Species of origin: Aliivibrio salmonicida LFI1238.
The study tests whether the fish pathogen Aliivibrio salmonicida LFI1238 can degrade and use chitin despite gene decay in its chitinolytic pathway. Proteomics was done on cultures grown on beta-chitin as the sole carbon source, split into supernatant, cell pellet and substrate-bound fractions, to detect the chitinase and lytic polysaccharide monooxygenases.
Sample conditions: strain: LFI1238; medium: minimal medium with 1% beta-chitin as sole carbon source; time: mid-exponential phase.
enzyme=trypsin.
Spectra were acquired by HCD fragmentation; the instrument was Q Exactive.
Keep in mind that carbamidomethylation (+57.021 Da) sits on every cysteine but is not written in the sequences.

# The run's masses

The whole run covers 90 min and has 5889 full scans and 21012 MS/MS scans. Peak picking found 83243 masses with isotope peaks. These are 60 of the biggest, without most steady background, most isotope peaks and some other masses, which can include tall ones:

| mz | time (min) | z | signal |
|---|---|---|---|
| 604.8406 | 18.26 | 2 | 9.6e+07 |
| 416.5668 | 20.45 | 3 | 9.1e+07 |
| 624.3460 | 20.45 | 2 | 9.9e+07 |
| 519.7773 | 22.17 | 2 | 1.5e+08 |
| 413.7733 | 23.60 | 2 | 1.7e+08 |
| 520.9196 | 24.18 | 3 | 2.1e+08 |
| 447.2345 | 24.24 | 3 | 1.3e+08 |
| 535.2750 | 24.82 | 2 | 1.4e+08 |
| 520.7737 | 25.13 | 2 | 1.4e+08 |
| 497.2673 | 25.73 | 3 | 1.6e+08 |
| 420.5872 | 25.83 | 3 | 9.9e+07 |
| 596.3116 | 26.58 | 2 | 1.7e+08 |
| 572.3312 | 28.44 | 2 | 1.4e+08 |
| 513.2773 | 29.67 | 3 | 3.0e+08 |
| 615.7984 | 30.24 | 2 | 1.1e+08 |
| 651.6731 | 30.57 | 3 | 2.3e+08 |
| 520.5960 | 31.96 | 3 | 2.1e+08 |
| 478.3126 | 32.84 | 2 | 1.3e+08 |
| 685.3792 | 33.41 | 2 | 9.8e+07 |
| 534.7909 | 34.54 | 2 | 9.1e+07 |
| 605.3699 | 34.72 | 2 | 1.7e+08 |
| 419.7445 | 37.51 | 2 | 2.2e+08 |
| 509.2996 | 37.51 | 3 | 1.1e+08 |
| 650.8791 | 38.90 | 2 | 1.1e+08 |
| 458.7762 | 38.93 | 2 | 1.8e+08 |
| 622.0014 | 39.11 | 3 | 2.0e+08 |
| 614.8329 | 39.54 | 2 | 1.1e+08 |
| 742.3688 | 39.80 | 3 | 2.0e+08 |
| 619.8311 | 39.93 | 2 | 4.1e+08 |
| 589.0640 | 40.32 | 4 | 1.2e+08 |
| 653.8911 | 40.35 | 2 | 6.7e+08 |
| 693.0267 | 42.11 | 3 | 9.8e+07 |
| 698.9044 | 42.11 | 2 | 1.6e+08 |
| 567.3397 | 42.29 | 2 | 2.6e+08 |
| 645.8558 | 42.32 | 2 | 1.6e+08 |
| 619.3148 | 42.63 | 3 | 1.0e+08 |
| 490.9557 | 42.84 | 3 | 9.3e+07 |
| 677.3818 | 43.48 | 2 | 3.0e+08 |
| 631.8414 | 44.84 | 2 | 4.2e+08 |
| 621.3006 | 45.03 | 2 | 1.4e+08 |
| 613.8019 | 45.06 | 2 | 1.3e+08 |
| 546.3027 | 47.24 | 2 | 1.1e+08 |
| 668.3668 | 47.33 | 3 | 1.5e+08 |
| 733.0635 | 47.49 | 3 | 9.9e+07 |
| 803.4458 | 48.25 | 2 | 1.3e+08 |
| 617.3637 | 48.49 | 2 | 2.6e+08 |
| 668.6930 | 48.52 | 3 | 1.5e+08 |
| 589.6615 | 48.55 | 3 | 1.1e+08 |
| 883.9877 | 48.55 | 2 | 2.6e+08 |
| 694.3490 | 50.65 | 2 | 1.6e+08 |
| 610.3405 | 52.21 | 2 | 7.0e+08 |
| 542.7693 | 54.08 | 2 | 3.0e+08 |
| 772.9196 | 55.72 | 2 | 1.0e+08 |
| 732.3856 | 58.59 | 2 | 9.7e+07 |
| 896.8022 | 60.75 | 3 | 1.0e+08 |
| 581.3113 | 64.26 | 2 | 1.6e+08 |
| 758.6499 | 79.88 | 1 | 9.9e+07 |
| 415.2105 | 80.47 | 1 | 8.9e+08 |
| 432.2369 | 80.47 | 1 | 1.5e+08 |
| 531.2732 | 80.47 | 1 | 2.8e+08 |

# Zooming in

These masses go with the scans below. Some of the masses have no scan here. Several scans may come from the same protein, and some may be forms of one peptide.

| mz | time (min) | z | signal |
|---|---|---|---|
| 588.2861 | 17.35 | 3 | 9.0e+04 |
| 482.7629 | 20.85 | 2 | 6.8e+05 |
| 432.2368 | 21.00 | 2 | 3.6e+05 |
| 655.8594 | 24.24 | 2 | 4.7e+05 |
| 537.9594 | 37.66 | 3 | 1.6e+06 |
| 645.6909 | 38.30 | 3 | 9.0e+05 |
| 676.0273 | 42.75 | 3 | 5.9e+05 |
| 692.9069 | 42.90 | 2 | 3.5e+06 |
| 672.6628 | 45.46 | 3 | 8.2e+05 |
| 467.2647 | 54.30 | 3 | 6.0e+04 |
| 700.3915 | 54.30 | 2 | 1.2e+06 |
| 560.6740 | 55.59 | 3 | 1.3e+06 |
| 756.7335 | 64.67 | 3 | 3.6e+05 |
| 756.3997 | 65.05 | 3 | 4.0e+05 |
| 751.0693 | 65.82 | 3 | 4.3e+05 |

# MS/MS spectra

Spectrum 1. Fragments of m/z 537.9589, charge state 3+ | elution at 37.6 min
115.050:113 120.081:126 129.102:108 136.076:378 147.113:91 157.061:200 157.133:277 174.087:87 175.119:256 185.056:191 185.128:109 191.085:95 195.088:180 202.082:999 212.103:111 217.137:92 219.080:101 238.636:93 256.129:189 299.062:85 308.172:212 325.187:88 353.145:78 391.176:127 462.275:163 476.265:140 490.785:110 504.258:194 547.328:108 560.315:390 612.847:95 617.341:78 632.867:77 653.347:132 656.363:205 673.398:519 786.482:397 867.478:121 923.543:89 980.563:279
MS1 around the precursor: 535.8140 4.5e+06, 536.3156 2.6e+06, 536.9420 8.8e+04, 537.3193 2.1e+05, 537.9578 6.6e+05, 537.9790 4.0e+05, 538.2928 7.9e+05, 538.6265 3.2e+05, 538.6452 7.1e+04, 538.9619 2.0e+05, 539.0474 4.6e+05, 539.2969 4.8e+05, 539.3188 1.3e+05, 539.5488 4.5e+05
Identified fragments: {"174.09": "a2", "175.12": "y1", "185.06": "b2-NH3", "191.09": "int SM-CO", "195.09": "int GH", "202.08": "b2", "219.08": "int SM", "308.17": "int LGH", "462.28": "y8 2+", "490.79": "y9 2+", "547.33": "y10 2+", "560.32": "y5", "612.85": "y11 2+", "656.36": "y12 2+", "673.40": "y6", "786.48": "y7", "923.54": "y8", "980.56": "y9"}
Rank 1: SNVSMLGHLLGNTIR (prob. 99%)
Protein: Phosphoenolpyruvate carboxylase (ppc, B6EMN4)

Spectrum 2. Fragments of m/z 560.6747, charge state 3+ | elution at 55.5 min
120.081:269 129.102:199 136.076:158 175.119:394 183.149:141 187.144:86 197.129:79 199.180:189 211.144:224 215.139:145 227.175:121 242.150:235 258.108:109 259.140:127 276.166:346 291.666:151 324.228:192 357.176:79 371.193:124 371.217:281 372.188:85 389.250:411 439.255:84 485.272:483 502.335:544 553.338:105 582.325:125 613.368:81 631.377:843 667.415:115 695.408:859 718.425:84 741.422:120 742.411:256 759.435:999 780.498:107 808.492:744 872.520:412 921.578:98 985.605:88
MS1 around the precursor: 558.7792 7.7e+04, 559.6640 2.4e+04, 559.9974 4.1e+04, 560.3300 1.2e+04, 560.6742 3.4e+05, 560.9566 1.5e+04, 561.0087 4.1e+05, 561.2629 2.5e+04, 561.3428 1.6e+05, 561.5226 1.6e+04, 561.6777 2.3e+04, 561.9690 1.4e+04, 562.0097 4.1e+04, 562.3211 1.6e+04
Identified fragments: {"120.08": "b2-H2O 2+", "175.12": "y1", "183.15": "int IP-CO", "187.14": "int LT-CO", "197.13": "int LT-H2O", "199.18": "int LL-CO", "211.14": "int IP", "215.14": "int LT", "227.18": "int LL", "242.15": "int LQ", "258.11": "int QE", "259.14": "y2-NH3", "276.17": "y2", "291.67": "b5 2+", "324.23": "int IPL", "357.18": "int QDI", "371.19": "int LQE", "371.22": "y6-H2O 2+", "372.19": "b3", "389.25": "y3", "439.26": "int DIPL", "485.27": "b4", "502.34": "y4", "582.33": "b5", "613.37": "y5-H2O", "631.38": "y5", "667.42": "a6", "695.41": "b6", "741.42": "y6-H2O", "742.41": "y6-NH3", "759.44": "y6", "780.50": "a7", "808.49": "b7", "872.52": "y7", "921.58": "b8", "985.61": "y8"}
Rank 1: KQDIPLLLQELLTR (prob. 99%)
Protein: Sigma 54 dependent transcription regulator (flaK, B6EJE2)

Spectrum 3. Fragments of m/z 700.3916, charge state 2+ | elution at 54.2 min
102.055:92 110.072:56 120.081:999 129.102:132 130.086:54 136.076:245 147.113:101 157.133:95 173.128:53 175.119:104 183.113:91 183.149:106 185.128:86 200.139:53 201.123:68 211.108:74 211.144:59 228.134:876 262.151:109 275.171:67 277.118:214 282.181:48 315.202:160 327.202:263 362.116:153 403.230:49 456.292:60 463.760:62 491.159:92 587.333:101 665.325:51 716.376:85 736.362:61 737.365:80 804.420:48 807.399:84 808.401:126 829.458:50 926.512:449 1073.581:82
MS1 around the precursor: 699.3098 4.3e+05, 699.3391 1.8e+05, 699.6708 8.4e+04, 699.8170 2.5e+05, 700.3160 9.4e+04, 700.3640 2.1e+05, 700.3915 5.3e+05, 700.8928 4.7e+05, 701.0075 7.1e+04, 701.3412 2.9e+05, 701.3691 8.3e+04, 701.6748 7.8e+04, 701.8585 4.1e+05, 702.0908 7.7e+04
Identified fragments: {"102.06": "E immonium", "120.08": "F immonium", "157.13": "int AL-CO", "175.12": "y1", "183.15": "int PI-CO", "185.13": "int AL", "200.14": "a2", "211.11": "b2-NH3", "211.14": "int PI", "228.13": "b2", "282.18": "int PAL", "327.20": "b3", "456.29": "y4", "463.76": "y8 2+", "587.33": "y5", "716.38": "y6", "829.46": "y7", "926.51": "y8", "1073.58": "y9"}
Rank 1: LNVFPIEMPALR (prob. 99%)
Protein: Sigma 54 dependent transcription regulator (flaK, B6EJE2)

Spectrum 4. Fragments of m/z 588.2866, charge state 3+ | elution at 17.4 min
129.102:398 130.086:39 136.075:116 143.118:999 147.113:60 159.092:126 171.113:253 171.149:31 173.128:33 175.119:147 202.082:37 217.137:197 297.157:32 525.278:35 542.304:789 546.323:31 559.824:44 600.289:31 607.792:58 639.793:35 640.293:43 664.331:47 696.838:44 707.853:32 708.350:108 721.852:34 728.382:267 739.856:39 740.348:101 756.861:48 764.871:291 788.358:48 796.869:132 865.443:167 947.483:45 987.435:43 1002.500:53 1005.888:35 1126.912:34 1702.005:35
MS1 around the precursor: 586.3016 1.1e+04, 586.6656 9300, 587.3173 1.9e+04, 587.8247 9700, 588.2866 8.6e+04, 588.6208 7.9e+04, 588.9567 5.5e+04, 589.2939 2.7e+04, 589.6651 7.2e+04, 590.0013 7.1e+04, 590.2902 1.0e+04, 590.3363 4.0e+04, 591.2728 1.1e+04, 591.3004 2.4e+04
Identified fragments: {"143.12": "a2", "159.09": "W immonium", "171.11": "b2", "175.12": "y1", "202.08": "int NS", "525.28": "y5-NH3", "542.30": "y5", "607.79": "y10-CH4SO 2+", "639.79": "y10 2+", "640.29": "y10 2+ isotope", "707.85": "y12-CH4SO 2+", "728.38": "y6", "739.86": "y12 2+", "764.87": "y13-CH4SO 2+", "788.36": "y13-NH3 2+", "796.87": "y13 2+", "865.44": "y7", "1002.50": "y8"}
Rank 1: AVNSLM[Oxidation]EHHWPGNVR (prob. 99%)
Protein: Sigma 54 dependent transcription regulator (flaK, B6EJE2)

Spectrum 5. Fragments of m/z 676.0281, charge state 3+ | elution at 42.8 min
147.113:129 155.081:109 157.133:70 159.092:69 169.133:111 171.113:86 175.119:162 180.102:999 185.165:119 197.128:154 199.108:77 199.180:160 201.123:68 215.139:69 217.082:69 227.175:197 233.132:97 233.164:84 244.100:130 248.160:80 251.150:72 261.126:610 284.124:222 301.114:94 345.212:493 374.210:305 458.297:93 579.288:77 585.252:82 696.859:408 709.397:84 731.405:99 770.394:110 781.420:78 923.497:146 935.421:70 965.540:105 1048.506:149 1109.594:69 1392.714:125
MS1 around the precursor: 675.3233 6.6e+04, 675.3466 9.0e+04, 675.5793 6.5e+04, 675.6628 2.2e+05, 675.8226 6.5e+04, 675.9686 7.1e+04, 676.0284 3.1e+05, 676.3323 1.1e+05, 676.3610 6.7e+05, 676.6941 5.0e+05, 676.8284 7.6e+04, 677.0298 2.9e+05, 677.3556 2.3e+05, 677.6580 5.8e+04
Identified fragments: {"147.11": "y1", "155.08": "int PG", "171.11": "int PT-CO", "197.13": "b2-CH4SO", "199.11": "int PT", "199.18": "int IL-CO", "217.08": "int ES", "227.18": "int IL", "233.13": "a2", "248.16": "y2", "251.15": "int HL", "261.13": "b2", "284.12": "int PGE", "345.21": "y3", "374.21": "b3", "458.30": "y4", "585.25": "int PGESVD", "696.86": "y13 2+", "709.40": "y6", "770.39": "y14 2+", "923.50": "y8", "1109.59": "y10", "1392.71": "y13"}
Rank 1: LM[Oxidation]ILFPGESVDVNHLPTK (prob. 99%)
Protein: Sigma 54 dependent transcription regulator (flaK, B6EJE2)

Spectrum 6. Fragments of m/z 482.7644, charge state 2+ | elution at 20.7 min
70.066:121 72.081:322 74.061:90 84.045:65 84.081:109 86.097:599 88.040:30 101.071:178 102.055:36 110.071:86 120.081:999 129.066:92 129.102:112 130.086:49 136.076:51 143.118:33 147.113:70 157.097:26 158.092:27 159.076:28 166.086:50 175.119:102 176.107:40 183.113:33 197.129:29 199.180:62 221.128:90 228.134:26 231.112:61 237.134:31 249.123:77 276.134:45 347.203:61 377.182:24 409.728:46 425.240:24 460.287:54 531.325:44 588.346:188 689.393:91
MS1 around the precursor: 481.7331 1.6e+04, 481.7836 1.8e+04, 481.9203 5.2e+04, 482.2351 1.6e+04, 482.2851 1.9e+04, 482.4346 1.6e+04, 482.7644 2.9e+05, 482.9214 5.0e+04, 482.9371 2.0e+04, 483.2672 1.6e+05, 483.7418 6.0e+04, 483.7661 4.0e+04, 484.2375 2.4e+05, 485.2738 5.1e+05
Identified fragments: {"74.06": "T immonium", "86.10": "L/I immonium", "101.07": "a2", "120.08": "F immonium", "129.07": "b2", "158.09": "y1-NH3", "159.08": "int TG", "175.12": "y1", "221.13": "int FT-CO", "231.11": "int FT-H2O", "249.12": "int FT", "276.13": "b3", "347.20": "y3", "377.18": "b4", "409.73": "y8-H2O 2+", "460.29": "y4", "531.33": "y5", "588.35": "y6", "689.39": "y7"}
Rank 1: GAFTGAITAR (prob. 99%)
Protein: Sigma 54 dependent transcription regulator (flaK, B6EJE2)

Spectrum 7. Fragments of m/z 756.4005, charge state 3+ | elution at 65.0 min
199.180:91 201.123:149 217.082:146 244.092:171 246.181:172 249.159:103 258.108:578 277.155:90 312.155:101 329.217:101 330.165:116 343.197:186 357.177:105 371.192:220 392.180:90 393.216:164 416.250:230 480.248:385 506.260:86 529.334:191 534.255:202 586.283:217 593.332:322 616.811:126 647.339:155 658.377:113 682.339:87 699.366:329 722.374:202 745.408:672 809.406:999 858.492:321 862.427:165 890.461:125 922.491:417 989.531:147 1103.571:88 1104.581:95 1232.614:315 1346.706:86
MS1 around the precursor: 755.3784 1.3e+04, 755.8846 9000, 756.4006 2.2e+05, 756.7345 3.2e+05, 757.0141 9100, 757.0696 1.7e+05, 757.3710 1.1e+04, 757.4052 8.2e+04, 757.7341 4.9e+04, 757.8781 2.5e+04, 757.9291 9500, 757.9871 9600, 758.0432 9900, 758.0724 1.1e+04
Identified fragments: {"201.12": "int IS", "217.08": "int SE", "244.09": "int NE", "246.18": "y2", "249.16": "int LY-CO", "258.11": "b3", "277.16": "int LY", "312.16": "int ISE-H2O", "329.22": "y3-CH4SO", "330.17": "int ISE", "343.20": "a4", "357.18": "int NEL", "371.19": "b4", "392.18": "int DLY", "393.22": "y3", "416.25": "y4-CH4SO", "480.25": "y4", "506.26": "a5", "529.33": "y5-CH4SO", "534.26": "b5", "593.33": "y5", "616.81": "b11 2+", "647.34": "b6", "658.38": "y6-CH4SO", "722.37": "y6", "745.41": "y7-CH4SO", "809.41": "y7", "858.49": "y8-CH4SO", "890.46": "b8", "922.49": "y8", "989.53": "b9", "1103.57": "b10", "1104.58": "b10 isotope", "1232.61": "b11"}
Rank 1: AADLYLKDVNELISELSM[Oxidation]VK (prob. 99%)
Protein: Phosphoenolpyruvate carboxylase (ppc, B6EMN4)

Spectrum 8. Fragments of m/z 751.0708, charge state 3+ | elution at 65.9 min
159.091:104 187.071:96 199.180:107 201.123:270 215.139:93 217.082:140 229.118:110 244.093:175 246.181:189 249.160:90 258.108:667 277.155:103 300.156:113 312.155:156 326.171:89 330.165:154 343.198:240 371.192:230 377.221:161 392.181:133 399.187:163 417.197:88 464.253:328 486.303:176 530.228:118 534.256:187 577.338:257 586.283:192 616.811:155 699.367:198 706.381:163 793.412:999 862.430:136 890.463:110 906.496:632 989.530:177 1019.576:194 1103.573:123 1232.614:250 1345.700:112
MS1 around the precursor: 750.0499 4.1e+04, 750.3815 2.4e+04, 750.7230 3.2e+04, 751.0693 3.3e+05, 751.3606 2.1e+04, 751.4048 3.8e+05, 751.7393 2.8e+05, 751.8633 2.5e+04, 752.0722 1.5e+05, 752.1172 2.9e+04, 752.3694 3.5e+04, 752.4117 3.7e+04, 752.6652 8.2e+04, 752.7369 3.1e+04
Relative to scan 7, this peptide measures about 15.99 Da lighter. The peaks in common include that scan's b4, b5, b8, b9, b10, b11, b11 2+ and y2. Moved by the same mass: scan 7's y3 to 377.22, y4 to 464.25, y5 to 577.34, y6 to 706.38, y7 to 793.41.
Identified fragments: {"187.07": "int AD", "201.12": "int IS", "217.08": "int SE", "229.12": "int DL", "244.09": "int NE", "246.18": "y2", "249.16": "int LY-CO", "258.11": "b3", "277.16": "int LY", "300.16": "int ADL", "312.16": "int ISE-H2O", "330.17": "int ISE", "343.20": "a4", "371.19": "b4", "377.22": "y3", "392.18": "int DLY", "417.20": "int SELS", "464.25": "y4", "534.26": "b5", "577.34": "y5", "616.81": "b11 2+", "706.38": "y6", "793.41": "y7", "890.46": "b8", "906.50": "y8", "989.53": "b9", "1019.58": "y9", "1103.57": "b10", "1232.61": "b11", "1345.70": "b12"}
Rank 1: AADLYLKDVNELISELSMVK (prob. 99%)
Protein: Phosphoenolpyruvate carboxylase (ppc, B6EMN4)

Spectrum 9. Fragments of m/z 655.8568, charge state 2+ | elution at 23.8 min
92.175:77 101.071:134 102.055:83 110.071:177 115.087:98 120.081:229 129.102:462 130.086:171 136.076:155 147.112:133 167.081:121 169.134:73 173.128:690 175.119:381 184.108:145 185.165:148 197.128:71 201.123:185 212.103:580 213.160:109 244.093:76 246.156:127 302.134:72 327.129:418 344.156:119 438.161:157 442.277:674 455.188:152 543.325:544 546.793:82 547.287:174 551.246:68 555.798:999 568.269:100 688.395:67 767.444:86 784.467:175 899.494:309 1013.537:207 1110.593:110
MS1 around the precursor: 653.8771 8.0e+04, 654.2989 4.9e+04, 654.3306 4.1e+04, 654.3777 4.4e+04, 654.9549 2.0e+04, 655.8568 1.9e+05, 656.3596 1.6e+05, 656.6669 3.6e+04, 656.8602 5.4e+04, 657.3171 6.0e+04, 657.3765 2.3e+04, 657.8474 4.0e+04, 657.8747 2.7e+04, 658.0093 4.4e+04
Identified fragments: {"101.07": "Q immonium", "169.13": "int PV-CO", "173.13": "a2", "175.12": "y1", "184.11": "int PN-CO", "197.13": "int PV", "201.12": "b2", "212.10": "int PN", "244.09": "int DQ", "246.16": "y2", "327.13": "int PND", "442.28": "y4", "455.19": "int PNDQ", "543.33": "y5", "546.79": "y10-H2O 2+", "547.29": "y10-NH3 2+", "555.80": "y10 2+", "568.27": "int PNDQL", "767.44": "y7-NH3", "784.47": "y7", "899.49": "y8", "1013.54": "y9", "1110.59": "y10"}
Rank 1: SLPNDQLTPVAR (prob. 99%)
Protein: Phosphoenolpyruvate carboxylase (ppc, B6EMN4)

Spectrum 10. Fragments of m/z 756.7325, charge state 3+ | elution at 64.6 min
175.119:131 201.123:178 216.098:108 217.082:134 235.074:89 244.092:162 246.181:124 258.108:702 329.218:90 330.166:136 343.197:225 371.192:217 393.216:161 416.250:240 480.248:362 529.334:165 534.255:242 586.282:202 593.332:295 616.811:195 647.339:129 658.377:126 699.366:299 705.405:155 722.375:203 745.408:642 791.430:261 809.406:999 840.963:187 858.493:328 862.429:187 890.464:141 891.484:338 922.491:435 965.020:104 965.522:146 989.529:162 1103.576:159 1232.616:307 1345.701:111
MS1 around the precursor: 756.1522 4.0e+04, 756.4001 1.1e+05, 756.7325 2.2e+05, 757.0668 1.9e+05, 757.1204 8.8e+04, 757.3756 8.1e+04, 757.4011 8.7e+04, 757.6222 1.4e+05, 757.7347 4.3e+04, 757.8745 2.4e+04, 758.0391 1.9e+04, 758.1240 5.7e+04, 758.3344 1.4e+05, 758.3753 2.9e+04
Identified fragments: {"201.12": "int IS", "216.10": "int NE-CO", "217.08": "int SE", "235.07": "int SM[Oxidation]", "244.09": "int NE", "246.18": "y2", "258.11": "b3", "329.22": "y3-CH4SO", "330.17": "int ISE", "343.20": "a4", "371.19": "b4", "393.22": "y3", "416.25": "y4-CH4SO", "480.25": "y4", "529.33": "y5-CH4SO", "534.26": "b5", "593.33": "y5", "616.81": "b11 2+", "647.34": "b6", "658.38": "y6-CH4SO", "722.38": "y6", "745.41": "y7-CH4SO", "809.41": "y7", "858.49": "y8-CH4SO", "890.46": "b8", "922.49": "y8", "989.53": "b9", "1103.58": "b10", "1232.62": "b11", "1345.70": "b12"}
Rank 1: AADLYLKDVNELISELSM[Oxidation]VK at M+1 (prob. 99%)
Protein: Phosphoenolpyruvate carboxylase (ppc, B6EMN4)

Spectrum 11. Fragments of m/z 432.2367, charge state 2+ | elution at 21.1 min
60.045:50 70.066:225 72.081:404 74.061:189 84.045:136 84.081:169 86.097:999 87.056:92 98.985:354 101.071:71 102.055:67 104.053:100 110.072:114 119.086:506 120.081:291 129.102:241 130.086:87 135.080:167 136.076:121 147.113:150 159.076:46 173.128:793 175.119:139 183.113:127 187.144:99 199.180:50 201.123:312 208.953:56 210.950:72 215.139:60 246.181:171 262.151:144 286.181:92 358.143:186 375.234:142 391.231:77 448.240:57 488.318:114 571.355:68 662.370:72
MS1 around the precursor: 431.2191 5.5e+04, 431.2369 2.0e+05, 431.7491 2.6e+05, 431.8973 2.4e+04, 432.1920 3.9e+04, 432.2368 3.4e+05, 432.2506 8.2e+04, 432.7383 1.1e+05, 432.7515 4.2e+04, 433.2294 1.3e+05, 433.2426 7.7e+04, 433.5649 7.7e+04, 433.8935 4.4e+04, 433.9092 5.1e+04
Identified fragments: {"60.05": "S immonium", "72.08": "V immonium", "84.05": "E-H2O immonium", "86.10": "L/I immonium", "102.06": "a1", "104.05": "M immonium", "175.12": "y1", "201.12": "a2", "262.15": "y2", "358.14": "b3-H2O", "375.23": "y3", "488.32": "y4", "571.36": "y5-CH4SO"}
Rank 1: EVM[Oxidation]LLSR (prob. 99%)
Protein: Phosphoenolpyruvate carboxylase (ppc, B6EMN4)

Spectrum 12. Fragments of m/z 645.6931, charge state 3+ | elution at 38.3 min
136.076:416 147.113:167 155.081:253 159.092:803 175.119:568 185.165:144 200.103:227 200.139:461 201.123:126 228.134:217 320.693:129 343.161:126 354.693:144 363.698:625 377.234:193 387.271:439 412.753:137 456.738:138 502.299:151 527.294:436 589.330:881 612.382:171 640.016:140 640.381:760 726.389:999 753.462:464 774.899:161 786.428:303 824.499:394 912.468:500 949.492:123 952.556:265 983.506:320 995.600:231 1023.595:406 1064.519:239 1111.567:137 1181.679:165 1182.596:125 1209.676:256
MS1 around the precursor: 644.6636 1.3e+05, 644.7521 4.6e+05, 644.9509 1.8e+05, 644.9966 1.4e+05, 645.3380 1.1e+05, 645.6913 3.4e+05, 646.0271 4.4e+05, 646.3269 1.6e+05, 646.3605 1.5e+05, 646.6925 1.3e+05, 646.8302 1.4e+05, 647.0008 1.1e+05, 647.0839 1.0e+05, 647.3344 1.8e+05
Identified fragments: {"159.09": "W immonium", "175.12": "y1", "200.10": "int AQ", "320.69": "b5 2+", "354.69": "y6-H2O 2+", "363.70": "y6 2+", "377.23": "b6 2+", "387.27": "y3", "412.75": "b7 2+", "456.74": "y7 2+", "502.30": "y4", "527.29": "b4", "589.33": "y5", "612.38": "a5", "640.02": "prec-NH3 3+", "640.38": "b5", "726.39": "y6", "753.46": "b6", "774.90": "b13 2+", "824.50": "b7", "912.47": "y7", "952.56": "b8", "983.51": "y8", "995.60": "a9", "1023.60": "b9", "1111.57": "y9", "1181.68": "a10", "1182.60": "y10", "1209.68": "b10"}
Rank 1: RLEQLIAQAWHSDVIR (prob. 99%)
Protein: Phosphoenolpyruvate carboxylase (ppc, B6EMN4)

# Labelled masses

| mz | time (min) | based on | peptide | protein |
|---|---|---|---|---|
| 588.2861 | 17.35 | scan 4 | AVNSLM[Oxidation]EHHWPGNVR | flaK |
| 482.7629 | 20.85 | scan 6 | GAFTGAITAR | flaK |
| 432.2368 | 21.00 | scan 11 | EVM[Oxidation]LLSR | ppc |
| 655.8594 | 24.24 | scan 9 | SLPNDQLTPVAR | ppc |
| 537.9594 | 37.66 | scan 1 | SNVSMLGHLLGNTIR | ppc |
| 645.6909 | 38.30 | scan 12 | RLEQLIAQAWHSDVIR | ppc |
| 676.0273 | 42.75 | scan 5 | LM[Oxidation]ILFPGESVDVNHLPTK | flaK |
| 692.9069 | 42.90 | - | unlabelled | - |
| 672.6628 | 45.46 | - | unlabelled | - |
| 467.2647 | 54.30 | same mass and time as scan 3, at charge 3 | LNVFPIEMPALR | flaK |
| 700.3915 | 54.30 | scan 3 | LNVFPIEMPALR | flaK |
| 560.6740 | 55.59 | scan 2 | KQDIPLLLQELLTR | flaK |
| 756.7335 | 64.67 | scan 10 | AADLYLKDVNELISELSM[Oxidation]VK at M+1 | ppc |
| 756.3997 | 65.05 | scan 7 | AADLYLKDVNELISELSM[Oxidation]VK | ppc |
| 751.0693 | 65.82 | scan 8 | AADLYLKDVNELISELSMVK | ppc |

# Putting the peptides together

- Scans 1, 7, 8, 9, 10, 11 and 12: 5 peptides of Phosphoenolpyruvate carboxylase (ppc, B6EMN4). These scans cover residues 10-24, 62-73, 177-192, 266-272 and 275-294 of its 876 residues.
- Scans 2, 3, 4, 5 and 6: 5 peptides of Sigma 54 dependent transcription regulator (flaK, B6EJE2). These scans cover residues 212-221, 298-309, 312-325, 340-354 and 363-380 of its 493 residues.